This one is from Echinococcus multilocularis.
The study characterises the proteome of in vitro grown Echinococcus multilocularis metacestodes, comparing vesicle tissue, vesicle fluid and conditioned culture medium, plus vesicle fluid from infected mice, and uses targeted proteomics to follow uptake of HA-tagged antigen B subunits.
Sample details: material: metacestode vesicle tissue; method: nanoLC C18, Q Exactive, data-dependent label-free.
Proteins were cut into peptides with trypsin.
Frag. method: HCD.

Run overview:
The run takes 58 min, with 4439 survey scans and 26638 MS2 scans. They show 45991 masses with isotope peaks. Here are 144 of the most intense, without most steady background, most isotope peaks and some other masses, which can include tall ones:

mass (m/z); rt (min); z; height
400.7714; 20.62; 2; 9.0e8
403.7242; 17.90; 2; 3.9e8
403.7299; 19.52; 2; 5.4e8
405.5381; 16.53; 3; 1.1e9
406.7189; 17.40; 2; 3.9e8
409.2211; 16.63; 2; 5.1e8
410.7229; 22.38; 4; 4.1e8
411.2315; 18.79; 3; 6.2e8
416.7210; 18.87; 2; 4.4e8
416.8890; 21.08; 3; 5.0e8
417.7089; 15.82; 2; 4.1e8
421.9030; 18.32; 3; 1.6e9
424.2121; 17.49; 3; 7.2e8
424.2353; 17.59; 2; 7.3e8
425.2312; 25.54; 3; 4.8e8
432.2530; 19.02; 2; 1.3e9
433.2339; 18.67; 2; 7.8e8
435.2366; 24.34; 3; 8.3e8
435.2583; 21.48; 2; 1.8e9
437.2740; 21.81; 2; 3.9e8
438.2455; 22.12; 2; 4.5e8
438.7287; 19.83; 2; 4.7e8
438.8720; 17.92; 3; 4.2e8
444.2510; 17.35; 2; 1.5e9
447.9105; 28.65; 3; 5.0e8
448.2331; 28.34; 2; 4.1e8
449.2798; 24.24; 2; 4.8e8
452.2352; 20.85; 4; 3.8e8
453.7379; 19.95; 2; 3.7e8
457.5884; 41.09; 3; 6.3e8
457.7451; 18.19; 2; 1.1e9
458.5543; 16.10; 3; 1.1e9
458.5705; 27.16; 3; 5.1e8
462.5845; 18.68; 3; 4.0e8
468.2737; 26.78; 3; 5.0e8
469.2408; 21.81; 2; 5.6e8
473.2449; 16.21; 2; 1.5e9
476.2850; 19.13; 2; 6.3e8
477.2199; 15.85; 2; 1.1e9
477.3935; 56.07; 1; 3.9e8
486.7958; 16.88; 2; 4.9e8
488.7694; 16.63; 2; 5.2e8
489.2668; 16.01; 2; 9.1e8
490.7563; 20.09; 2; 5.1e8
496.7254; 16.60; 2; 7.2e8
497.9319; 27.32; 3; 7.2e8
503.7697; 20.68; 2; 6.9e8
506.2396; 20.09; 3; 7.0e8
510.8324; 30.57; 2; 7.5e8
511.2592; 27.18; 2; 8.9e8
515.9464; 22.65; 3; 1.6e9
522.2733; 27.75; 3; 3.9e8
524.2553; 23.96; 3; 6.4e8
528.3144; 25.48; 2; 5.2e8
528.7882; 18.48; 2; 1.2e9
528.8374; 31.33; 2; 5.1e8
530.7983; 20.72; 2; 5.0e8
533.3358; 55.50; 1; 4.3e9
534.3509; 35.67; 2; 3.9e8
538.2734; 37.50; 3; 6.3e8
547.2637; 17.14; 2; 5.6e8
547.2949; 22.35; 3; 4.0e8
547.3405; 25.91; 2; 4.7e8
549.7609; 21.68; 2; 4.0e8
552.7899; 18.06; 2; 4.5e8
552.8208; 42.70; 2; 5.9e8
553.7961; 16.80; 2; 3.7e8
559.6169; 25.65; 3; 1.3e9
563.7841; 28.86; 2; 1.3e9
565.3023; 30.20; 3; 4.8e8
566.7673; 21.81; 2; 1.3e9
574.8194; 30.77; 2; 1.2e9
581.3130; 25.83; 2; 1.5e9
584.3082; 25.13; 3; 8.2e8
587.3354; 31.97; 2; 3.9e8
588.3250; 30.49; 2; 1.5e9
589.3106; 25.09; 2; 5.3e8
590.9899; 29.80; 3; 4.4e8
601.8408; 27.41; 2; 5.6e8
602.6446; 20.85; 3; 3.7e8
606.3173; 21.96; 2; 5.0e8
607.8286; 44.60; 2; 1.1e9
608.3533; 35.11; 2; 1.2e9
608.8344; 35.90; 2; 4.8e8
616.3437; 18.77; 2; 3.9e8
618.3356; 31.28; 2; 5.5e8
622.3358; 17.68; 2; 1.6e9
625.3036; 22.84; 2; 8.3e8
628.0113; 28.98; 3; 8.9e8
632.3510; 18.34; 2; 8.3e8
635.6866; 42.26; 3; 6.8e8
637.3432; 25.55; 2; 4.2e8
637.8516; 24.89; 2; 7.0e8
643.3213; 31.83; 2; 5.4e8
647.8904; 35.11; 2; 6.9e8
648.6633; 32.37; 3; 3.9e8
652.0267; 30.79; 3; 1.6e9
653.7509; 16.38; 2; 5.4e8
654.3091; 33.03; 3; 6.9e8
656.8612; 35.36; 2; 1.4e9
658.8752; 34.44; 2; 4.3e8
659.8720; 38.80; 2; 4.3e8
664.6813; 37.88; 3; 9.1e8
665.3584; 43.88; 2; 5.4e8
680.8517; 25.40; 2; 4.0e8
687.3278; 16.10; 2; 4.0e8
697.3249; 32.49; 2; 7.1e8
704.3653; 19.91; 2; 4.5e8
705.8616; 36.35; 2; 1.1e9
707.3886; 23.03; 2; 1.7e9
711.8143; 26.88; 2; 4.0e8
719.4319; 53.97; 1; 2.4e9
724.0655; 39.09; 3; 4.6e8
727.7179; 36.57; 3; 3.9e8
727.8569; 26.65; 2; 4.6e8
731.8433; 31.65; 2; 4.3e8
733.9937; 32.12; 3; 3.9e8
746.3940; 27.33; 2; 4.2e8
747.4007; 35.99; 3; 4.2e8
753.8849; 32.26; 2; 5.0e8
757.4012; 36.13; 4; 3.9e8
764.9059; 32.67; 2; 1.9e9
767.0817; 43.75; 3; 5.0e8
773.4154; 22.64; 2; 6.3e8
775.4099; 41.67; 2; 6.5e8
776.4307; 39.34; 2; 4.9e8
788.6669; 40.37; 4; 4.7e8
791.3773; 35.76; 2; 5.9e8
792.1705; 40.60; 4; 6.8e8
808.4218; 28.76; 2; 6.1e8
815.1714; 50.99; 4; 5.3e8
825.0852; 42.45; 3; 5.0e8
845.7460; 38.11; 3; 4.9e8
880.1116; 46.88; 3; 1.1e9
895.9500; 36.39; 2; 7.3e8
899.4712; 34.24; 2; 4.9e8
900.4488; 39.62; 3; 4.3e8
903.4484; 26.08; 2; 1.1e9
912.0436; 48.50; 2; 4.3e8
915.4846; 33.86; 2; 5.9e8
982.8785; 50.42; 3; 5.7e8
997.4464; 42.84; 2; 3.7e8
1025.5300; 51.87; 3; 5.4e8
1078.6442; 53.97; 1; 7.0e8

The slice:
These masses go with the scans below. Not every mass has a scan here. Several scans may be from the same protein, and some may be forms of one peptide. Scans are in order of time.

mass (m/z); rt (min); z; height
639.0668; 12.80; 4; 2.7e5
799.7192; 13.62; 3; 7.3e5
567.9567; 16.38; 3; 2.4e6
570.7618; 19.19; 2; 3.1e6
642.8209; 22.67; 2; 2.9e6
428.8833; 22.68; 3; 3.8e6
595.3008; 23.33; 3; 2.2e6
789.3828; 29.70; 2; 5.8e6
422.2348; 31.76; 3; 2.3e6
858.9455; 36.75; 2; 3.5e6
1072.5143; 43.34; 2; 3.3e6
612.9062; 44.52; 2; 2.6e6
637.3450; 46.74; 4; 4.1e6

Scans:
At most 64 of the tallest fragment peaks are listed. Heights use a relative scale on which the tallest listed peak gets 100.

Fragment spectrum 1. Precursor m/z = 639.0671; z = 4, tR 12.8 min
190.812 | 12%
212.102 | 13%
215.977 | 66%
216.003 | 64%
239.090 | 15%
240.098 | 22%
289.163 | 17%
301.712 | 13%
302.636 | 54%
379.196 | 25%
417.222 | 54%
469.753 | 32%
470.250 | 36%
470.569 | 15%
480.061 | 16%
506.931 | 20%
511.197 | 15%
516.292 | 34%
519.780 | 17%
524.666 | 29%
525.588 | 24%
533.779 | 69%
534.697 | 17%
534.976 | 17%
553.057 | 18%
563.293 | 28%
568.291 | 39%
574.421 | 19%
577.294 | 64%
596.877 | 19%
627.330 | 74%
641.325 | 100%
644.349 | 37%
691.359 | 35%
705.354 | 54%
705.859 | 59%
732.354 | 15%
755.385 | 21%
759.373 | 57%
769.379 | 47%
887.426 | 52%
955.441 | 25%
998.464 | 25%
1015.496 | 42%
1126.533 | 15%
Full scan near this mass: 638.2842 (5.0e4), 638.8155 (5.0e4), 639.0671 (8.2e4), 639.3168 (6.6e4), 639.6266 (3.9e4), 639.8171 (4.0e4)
Proposed peptide: RGARPSQGQQSQQQQQDQVQNR as its M+1 isotope (99%)
Identified fragments: y2 at 289.163, y3 at 417.222, b9^2+ at 469.753, b13^3+ at 470.569, y4 at 516.292, b10^2+ at 533.779, b11-H2O^2+ at 568.291, b11^2+ at 577.294, y5-NH3 at 627.330, b12^2+ at 641.325, y5 at 644.349, b13^2+ at 705.354, b13^2+ M+1 at 705.859, y6 at 759.373, b14^2+ at 769.379, y7 at 887.426, y16-H2O^2+ at 955.441, y8-NH3 at 998.464, y8 at 1015.496, y9-NH3 at 1126.533

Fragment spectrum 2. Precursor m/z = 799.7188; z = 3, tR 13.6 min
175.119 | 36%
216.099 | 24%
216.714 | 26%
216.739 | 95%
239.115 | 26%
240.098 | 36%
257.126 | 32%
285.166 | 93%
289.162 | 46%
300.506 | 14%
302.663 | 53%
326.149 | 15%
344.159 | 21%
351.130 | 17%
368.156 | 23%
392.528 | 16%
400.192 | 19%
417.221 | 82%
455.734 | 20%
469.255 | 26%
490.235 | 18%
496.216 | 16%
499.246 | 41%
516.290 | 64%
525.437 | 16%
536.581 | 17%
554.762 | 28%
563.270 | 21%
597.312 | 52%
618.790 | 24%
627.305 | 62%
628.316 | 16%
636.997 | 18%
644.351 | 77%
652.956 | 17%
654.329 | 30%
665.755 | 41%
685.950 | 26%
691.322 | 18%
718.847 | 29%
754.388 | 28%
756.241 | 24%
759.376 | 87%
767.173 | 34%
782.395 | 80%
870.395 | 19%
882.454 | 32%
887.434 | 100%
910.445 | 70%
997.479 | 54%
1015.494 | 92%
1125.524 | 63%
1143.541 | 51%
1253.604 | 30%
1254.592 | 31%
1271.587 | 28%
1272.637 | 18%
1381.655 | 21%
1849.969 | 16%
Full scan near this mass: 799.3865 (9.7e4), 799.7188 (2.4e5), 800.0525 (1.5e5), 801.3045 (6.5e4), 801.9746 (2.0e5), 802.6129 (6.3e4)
Proposed peptide: GARPSQGQQSQQQQQDQVQNR as its M+1 isotope (99%)
Identified fragments: y1 at 175.119, int SQ at 216.099, int QQ at 257.126, b3 at 285.166, y2 at 289.162, int QQS-H2O at 326.149, int QQS at 344.159, y3-NH3 at 400.192, y3 at 417.221, b9^2+ at 455.734, b5 at 469.255, b10-H2O^2+ at 490.235, b10^2+ at 499.246, y4 at 516.290, b11-NH3^2+ at 554.762, b11^2+ at 563.270, b6 at 597.312, b12-NH3^2+ at 618.790, b12^2+ at 627.305, y5 at 644.351, b7 at 654.329, b13^2+ at 691.322, y6 at 759.376, b8 at 782.395, y7-NH3 at 870.395, a9 at 882.454, y7 at 887.434, b9 at 910.445, b10 at 997.479, y8 at 1015.494, b11 at 1125.524, y9 at 1143.541, b12 at 1253.604, y10-NH3 at 1254.592, y10 at 1271.587, b13 at 1381.655

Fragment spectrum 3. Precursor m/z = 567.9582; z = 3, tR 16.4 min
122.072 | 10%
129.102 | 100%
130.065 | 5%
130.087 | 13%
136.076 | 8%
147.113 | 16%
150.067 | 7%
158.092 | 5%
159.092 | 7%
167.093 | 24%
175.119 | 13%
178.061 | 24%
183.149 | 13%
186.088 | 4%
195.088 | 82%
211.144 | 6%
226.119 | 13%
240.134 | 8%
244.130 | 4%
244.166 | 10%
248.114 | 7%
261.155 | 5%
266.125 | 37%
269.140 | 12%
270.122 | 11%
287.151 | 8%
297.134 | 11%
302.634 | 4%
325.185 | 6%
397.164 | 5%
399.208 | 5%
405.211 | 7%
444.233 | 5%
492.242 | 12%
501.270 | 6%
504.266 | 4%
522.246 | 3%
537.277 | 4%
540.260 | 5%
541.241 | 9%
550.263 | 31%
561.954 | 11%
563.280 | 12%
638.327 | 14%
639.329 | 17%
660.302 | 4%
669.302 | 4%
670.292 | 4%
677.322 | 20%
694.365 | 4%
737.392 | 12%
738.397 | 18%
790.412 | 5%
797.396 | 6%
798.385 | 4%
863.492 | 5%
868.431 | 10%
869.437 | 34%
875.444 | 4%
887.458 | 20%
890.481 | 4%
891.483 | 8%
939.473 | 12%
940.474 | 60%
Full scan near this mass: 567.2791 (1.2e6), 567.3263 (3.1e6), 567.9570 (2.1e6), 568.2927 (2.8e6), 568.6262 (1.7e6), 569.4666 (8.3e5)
Proposed peptide: QWKDEKPLNASGSNK (99%)
Identified fragments: y1-H2O at 129.102, y1-NH3 at 130.087, y1 at 147.113, imm(W) at 159.092, y2-NH3 at 244.130, y2 at 261.155, a2 at 287.151, b2-H2O at 297.134, int PLN at 325.185, y4 at 405.211, y9^2+ at 444.233, y5 at 492.242, int KDEK at 501.270, b8-H2O^2+ at 504.266, b4-H2O at 540.260, b4-NH3 at 541.241, parent-H2O^3+ at 561.954, y6 at 563.280, y7-NH3 at 660.302, b5-H2O at 669.302, y7 at 677.322, y13^2+ at 694.365, y8 at 790.412, b6-H2O at 797.396, b6-NH3 at 798.385, y9 at 887.458
Apparently also in the isolation window: GHAMVTAQYR [z=2] - y1 at 175.119, b2 at 195.088, b3 at 266.125, b4 at 397.164, y4 at 537.277, y5 at 638.327, y6 at 737.392, y7 at 868.431, y8 at 939.473

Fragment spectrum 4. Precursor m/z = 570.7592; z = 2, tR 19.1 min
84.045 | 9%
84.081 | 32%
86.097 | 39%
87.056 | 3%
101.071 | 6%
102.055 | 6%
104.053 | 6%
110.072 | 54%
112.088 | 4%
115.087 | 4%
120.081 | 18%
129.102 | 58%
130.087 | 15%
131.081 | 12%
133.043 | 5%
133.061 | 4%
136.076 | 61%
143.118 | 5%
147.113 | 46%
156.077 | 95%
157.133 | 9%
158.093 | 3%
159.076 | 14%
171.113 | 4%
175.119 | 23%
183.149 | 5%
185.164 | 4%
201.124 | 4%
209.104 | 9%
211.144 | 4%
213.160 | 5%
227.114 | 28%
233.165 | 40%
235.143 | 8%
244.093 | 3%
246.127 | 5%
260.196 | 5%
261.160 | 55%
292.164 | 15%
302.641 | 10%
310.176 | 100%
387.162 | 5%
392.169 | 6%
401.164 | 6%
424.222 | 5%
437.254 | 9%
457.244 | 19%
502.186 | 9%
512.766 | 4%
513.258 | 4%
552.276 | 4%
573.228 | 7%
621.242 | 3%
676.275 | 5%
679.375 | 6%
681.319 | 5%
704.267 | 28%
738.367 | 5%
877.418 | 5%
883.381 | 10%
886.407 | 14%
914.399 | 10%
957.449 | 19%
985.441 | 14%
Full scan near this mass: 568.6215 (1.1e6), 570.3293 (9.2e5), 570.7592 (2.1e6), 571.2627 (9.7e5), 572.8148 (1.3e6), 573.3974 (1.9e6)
Proposed peptide: TGVSDEDVYR (90%)
Identified fragments: imm(E-H2O) at 84.045, imm(E) at 102.055, imm(R-NH3) at 112.088, a2 at 131.081, imm(Y) at 136.076, y1-NH3 at 158.093, b2 at 159.076, y1 at 175.119, y3 at 437.254, y4 at 552.276, a7 at 676.275, y5 at 681.319, b7 at 704.267, y7 at 883.381

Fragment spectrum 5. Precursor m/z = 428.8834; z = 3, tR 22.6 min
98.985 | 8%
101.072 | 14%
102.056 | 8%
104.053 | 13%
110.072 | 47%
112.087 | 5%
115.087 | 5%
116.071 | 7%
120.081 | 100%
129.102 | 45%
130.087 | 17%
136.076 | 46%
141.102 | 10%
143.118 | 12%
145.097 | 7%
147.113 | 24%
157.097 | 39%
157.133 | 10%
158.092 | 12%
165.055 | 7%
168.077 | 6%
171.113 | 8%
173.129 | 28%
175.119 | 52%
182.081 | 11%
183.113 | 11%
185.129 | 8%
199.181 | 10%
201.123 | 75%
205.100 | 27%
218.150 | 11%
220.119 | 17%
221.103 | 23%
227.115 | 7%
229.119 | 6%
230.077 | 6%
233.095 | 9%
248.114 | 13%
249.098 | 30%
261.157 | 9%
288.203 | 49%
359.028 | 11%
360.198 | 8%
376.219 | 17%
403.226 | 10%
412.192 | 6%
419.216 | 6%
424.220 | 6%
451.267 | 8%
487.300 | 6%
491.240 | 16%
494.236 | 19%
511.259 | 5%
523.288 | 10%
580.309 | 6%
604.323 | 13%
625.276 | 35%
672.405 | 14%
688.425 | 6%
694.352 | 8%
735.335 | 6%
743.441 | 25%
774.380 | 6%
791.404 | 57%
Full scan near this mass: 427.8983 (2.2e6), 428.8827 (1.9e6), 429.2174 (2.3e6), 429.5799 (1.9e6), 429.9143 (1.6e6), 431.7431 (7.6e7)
Proposed peptide: DLQHPNEYIR (99%)
Identified fragments: imm(Q) at 101.072, imm(E) at 102.056, imm(H) at 110.072, imm(R-NH3) at 112.087, imm(Y) at 136.076, y1-NH3 at 158.092, y1 at 175.119, a2 at 201.123, b2 at 229.119, y2 at 288.203, y3 at 451.267, b4 at 494.236, y4 at 580.309, y5 at 694.352, y6-NH3 at 774.380, y6 at 791.404

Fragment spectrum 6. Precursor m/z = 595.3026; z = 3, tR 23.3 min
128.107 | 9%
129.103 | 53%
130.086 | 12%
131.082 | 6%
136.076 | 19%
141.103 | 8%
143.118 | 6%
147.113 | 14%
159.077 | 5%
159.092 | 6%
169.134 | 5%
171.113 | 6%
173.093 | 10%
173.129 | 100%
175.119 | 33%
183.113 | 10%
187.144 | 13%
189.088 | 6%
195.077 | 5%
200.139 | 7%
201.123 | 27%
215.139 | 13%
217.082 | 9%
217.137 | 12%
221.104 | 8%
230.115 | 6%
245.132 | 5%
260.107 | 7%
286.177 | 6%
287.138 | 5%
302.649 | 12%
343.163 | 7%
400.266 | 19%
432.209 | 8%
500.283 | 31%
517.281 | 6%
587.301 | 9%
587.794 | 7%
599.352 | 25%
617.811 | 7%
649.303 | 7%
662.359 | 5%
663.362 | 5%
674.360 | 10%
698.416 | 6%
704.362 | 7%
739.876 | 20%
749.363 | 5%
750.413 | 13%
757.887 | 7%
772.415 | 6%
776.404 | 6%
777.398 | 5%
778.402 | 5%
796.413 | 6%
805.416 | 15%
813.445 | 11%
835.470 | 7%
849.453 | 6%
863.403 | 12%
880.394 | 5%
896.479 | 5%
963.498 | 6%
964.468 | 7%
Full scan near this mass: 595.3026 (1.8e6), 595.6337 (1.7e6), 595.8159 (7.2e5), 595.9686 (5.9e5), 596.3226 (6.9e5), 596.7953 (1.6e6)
Proposed peptide: TQGMAVTMGDKISTSQK as its M+1 isotope (45%)
Identified fragments: y1-H2O at 129.103, y1-NH3 at 130.086, y1 at 147.113, y3-NH3^2+ at 173.093, b2 at 230.115, b3 at 287.138, y6 at 663.362, y13-H2O^2+ at 674.360, y14-H2O^2+ at 739.876, y15^2+ at 777.398, y9 at 963.498

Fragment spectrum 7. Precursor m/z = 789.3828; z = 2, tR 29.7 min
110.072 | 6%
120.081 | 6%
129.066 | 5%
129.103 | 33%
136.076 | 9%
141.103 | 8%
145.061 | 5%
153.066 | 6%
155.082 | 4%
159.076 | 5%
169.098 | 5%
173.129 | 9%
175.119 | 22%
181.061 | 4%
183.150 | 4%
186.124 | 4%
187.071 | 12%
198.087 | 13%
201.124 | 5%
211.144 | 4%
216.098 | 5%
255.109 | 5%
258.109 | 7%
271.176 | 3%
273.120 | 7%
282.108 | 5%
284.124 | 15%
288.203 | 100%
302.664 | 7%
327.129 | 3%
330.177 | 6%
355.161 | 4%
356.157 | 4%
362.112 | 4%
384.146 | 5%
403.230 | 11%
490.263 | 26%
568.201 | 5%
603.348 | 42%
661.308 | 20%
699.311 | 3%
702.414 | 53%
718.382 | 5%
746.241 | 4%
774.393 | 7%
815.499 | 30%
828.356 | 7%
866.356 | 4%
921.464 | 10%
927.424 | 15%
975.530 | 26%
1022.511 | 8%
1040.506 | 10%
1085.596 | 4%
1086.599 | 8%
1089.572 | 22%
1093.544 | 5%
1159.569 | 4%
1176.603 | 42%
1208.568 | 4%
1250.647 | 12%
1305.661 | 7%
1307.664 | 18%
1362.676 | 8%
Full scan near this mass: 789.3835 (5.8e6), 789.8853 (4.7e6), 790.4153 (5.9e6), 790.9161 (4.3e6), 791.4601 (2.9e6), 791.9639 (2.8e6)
Proposed peptide: GSAGESNC(cam)IVLSDIR (99%)
Identified fragments: int AG at 129.066, b2 at 145.061, int SA at 159.076, y1 at 175.119, int GE at 187.071, b3-H2O at 198.087, b3 at 216.098, b4-H2O at 255.109, int AGE at 258.109, y2-NH3 at 271.176, b4 at 273.120, y2 at 288.203, int SNC(cam) at 362.112, y3 at 403.230, y4 at 490.263, y5 at 603.348, y6 at 702.414, b8-NH3 at 746.241, y7 at 815.499, y8 at 975.530, y9 at 1089.572, y10-NH3 at 1159.569, y10 at 1176.603, y12 at 1362.676
Apparently also in the isolation window: TVPADATFLPQTC(cam)R [z=2] - b2 at 201.124, y5 at 661.308, y6 at 774.393, y7 at 921.464, y8 at 1022.511, y9 at 1093.544, y10 at 1208.568

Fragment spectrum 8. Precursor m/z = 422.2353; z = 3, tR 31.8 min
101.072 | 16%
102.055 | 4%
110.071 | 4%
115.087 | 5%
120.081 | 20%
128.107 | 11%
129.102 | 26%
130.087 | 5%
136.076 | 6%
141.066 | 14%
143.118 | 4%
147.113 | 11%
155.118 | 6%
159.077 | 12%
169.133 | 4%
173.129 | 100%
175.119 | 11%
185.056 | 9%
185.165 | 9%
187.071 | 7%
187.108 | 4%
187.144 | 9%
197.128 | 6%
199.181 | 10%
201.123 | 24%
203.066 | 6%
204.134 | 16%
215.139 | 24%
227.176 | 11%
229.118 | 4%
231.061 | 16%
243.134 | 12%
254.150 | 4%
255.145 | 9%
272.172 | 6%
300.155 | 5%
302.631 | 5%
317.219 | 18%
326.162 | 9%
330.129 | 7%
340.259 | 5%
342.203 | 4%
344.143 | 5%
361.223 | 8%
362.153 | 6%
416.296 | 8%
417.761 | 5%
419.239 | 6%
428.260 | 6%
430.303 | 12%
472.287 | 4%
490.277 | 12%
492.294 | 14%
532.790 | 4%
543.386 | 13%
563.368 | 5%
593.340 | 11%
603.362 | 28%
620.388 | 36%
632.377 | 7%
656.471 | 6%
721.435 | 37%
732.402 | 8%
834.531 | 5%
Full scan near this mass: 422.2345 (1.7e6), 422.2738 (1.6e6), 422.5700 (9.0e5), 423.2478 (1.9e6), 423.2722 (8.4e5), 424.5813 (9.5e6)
Proposed peptide: TVDDLTGFLRK (99%)
Identified fragments: imm(F) at 120.081, y1-H2O at 129.102, y1-NH3 at 130.087, y1 at 147.113, a2 at 173.129, b2 at 201.123, int VDD at 330.129, int DDL at 344.143, y6^2+ at 361.223, y3 at 416.296, y7^2+ at 417.761, y9^2+ at 532.790, y4 at 563.368, y5-NH3 at 603.362, y5 at 620.388, y6 at 721.435, y7 at 834.531

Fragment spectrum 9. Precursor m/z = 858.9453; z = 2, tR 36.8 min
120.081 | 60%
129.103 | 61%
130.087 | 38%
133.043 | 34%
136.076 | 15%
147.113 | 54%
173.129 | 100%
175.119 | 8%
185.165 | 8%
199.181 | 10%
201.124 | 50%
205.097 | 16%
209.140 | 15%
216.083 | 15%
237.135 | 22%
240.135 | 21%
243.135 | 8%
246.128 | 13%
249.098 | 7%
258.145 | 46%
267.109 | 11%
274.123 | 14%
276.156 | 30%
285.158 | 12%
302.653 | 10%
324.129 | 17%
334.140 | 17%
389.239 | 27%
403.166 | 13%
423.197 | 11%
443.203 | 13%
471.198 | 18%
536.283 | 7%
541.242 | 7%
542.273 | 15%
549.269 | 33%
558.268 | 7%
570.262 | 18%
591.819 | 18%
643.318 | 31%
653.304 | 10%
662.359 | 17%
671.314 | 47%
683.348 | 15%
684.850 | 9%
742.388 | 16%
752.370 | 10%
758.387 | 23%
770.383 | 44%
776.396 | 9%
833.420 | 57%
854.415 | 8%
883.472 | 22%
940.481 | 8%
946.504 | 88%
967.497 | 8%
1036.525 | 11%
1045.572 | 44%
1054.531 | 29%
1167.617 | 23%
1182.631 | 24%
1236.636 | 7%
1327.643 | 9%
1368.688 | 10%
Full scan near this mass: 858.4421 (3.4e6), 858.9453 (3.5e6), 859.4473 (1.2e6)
Proposed peptide: SIFGEHVLGNLC(cam)LEK as its M+1 isotope (99%)
Identified fragments: imm(F) at 120.081, y1-H2O at 129.103, y1-NH3 at 130.087, imm(C(cam)) at 133.043, y1 at 147.113, a2 at 173.129, b2 at 201.124, int FG at 205.097, int HV-CO at 209.140, int HV at 237.135, int LE at 243.135, int LC(cam)-CO at 246.128, int EH-H2O at 249.098, y2-H2O at 258.145, int EH at 267.109, int LC(cam) at 274.123, y2 at 276.156, int LGN at 285.158, int GEH at 324.129, int FGE at 334.140, y3 at 389.239, int C(cam)LE at 403.166, int GEHV at 423.197, int FGEH at 471.198, y4 at 549.269, y10^2+ at 591.819, a6 at 643.318, b6-H2O at 653.304, y5 at 662.359, b6 at 671.314, y12^2+ at 684.850, a7 at 742.388, b7-H2O at 752.370, y13^2+ at 758.387, b7 at 770.383, y6 at 776.396, y7 at 833.420, b8 at 883.472, b9 at 940.481, y8 at 946.504, b10-H2O at 1036.525, y9 at 1045.572, b10 at 1054.531, b11 at 1167.617, y10 at 1182.631, b12 at 1327.643, y12 at 1368.688

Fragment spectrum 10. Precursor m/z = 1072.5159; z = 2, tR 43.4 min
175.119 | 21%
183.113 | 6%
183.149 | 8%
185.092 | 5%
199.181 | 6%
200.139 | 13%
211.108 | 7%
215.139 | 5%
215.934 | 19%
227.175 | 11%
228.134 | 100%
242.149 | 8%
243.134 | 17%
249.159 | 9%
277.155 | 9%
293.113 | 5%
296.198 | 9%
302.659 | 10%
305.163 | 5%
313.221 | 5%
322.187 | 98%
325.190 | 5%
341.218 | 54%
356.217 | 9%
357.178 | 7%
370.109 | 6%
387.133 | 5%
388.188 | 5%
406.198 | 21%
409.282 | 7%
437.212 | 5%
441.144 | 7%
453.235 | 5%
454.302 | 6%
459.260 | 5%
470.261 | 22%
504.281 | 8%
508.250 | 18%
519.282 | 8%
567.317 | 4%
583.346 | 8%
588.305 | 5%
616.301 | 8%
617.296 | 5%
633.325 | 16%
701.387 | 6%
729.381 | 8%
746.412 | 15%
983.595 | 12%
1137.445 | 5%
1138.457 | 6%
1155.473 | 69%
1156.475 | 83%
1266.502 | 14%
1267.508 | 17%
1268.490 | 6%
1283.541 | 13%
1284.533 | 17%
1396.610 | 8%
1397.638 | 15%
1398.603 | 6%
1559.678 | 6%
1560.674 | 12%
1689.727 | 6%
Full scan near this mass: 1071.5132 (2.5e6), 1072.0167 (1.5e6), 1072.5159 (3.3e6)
Proposed peptide: INILEYIQPSTC(cam)SDADFR as its M+2 isotope (99%)
Identified fragments: y1 at 175.119, int PS at 185.092, int IL-CO at 199.181, a2 at 200.139, b2-NH3 at 211.108, int LE-CO at 215.139, int IL at 227.175, b2 at 228.134, int IQ at 242.149, int LE at 243.134, int YI-CO at 249.159, int YI at 277.155, int EY at 293.113, y2-NH3 at 305.163, a3 at 313.221, y2 at 322.187, b3 at 341.218, int ILE at 356.217, int LEY-H2O at 388.188, int LEY at 406.198, y3 at 437.212, b4 at 454.302, int NILE at 470.261, y4 at 508.250, int ILEY at 519.282, b5 at 583.346, b6-NH3 at 729.381, b6 at 746.412, y10-NH3 at 1138.457, y10 at 1155.473, y10 M+1 at 1156.475, y11-NH3 at 1266.502, y11-NH3 M+1 at 1267.508, y11 at 1283.541, y12 at 1396.610, y13 at 1559.678, y13 M+1 at 1560.674

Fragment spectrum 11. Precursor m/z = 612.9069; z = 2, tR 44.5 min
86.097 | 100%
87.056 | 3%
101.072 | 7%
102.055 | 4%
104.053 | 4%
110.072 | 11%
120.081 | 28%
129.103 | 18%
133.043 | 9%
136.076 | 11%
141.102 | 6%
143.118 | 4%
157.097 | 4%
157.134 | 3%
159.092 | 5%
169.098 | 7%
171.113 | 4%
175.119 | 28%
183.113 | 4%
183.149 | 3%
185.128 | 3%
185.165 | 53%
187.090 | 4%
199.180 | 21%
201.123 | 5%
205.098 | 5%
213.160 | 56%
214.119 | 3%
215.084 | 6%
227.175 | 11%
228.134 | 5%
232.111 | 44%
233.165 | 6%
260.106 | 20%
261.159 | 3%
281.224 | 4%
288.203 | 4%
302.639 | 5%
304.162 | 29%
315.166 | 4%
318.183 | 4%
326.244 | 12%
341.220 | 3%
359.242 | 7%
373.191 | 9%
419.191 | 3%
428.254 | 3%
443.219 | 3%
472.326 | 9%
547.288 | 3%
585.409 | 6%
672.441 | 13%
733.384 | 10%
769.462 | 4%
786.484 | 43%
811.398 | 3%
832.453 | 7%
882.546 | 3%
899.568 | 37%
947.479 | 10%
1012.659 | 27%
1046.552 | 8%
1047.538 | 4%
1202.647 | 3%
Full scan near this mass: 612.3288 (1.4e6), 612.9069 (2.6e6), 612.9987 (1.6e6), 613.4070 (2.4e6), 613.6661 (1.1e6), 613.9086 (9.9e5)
Proposed peptide: LVILNSLIALR (99%)
Identified fragments: imm(L/I) at 86.097, imm(N) at 87.056, int IA-CO at 157.134, y1 at 175.119, int SL-H2O at 183.113, int IA at 185.128, a2 at 185.165, int IL-CO at 199.180, int SL at 201.123, b2 at 213.160, int IL at 227.175, int LN at 228.134, y2 at 288.203, int LNS at 315.166, b3 at 326.244, int ILN at 341.220, y3 at 359.242, int ILNS at 428.254, y4 at 472.326, y5 at 585.409, y6 at 672.441, y7-NH3 at 769.462, y7 at 786.484, y8-NH3 at 882.546, y8 at 899.568, y9 at 1012.659

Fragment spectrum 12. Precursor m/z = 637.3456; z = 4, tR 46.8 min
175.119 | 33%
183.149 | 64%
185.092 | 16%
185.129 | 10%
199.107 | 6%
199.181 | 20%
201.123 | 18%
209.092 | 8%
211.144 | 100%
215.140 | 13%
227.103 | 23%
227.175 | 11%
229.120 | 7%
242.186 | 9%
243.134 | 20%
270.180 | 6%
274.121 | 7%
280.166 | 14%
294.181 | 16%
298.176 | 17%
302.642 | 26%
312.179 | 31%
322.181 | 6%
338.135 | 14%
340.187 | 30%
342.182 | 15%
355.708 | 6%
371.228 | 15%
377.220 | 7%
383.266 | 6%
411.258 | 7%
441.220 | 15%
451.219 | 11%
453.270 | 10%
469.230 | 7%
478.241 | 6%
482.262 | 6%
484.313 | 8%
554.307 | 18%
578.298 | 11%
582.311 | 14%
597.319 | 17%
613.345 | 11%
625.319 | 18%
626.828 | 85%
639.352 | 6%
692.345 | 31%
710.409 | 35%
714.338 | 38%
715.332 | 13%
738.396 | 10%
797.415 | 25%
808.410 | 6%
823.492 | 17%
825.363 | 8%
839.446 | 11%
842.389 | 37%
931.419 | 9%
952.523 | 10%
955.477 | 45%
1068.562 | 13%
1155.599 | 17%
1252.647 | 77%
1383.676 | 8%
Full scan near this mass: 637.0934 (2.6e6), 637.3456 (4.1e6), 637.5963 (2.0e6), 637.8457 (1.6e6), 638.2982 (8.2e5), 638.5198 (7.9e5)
Proposed peptide: LKEPELLEPLMPSILQC(cam)LEHR as its M+1 isotope (99%)
Identified fragments: y1 at 175.119, int PL-CO at 183.149, int PS at 185.092, int EP-CO at 199.107, int LL-CO at 199.181, int SI at 201.123, int EP-H2O at 209.092, int PL at 211.144, int EL-CO at 215.140, int EP at 227.103, int LL at 227.175, b2 at 242.186, int EL at 243.134, int C(cam)L at 274.121, int PSI-H2O at 280.166, int PSI at 298.176, y2 at 312.179, int PEL at 340.187, int PLM at 342.182, b6^2+ at 355.708, b3 at 371.228, int PSIL at 411.258, y3 at 441.220, int PELL at 453.270, y7-H2O^2+ at 469.230, y7^2+ at 478.241, y4 at 554.307, y9^2+ at 578.298, int PELLE at 582.311, b5 at 597.319, y10^2+ at 626.828, int PLMPSI at 639.352, y11^2+ at 692.345, b6 at 710.409, y5 at 714.338, y13^2+ at 797.415, b7 at 823.492, y6-NH3 at 825.363, y6 at 842.389, b8 at 952.523, y7 at 955.477, y8 at 1068.562, y9 at 1155.599, y10 at 1252.647, y11 at 1383.676

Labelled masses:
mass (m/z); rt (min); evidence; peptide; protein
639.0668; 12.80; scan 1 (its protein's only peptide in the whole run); RGARPSQGQQSQQQQQDQVQNR as its M+1 isotope; RING-type E3 ubiquitin transferase (A0A068Y0P6) (rests on one peptide)
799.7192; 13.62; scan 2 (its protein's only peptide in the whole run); GARPSQGQQSQQQQQDQVQNR as its M+1 isotope; RING-type E3 ubiquitin transferase (A0A068Y0P6) (rests on one peptide)
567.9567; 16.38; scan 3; QWKDEKPLNASGSNK; Coatomer subunit beta (A0A068Y5X9)
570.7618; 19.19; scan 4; TGVSDEDVYR; Coatomer subunit beta (A0A068Y5X9)
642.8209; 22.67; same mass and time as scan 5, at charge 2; DLQHPNEYIR; Coatomer subunit beta (A0A068Y5X9)
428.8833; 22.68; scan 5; DLQHPNEYIR; Coatomer subunit beta (A0A068Y5X9)
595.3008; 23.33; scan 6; TQGMAVTMGDKISTSQK as its M+1 isotope (only a guess); Coatomer subunit beta (A0A068Y5X9), if the peptide is right
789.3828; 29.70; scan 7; GSAGESNC(cam)IVLSDIR; Coatomer subunit beta (A0A068Y5X9)
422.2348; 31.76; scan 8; TVDDLTGFLRK; Coatomer subunit beta (A0A068Y5X9)
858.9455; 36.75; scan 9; SIFGEHVLGNLC(cam)LEK as its M+1 isotope; Coatomer subunit beta (A0A068Y5X9)
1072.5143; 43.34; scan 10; INILEYIQPSTC(cam)SDADFR as its M+2 isotope; Coatomer subunit beta (A0A068Y5X9)
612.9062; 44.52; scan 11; LVILNSLIALR; Coatomer subunit beta (A0A068Y5X9)
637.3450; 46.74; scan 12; LKEPELLEPLMPSILQC(cam)LEHR as its M+1 isotope; Coatomer subunit beta (A0A068Y5X9)

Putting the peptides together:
- Scans 1 and 2: 2 peptides of RING-type E3 ubiquitin transferase (EmuJ_001189600, A0A068Y0P6). These scans cover residues 360-381 of its 593 residues.
- Scans 3, 4, 5, 7, 8, 9, 10, 11 and 12: 9 peptides of Coatomer subunit beta (EmuJ_000777200, A0A068Y5X9). These scans cover residues 110-119, 129-149, 301-311, 352-362, 390-399, 855-887, 945-959 and 993-1007 of its 1024 residues. Scan 6 may belong here too.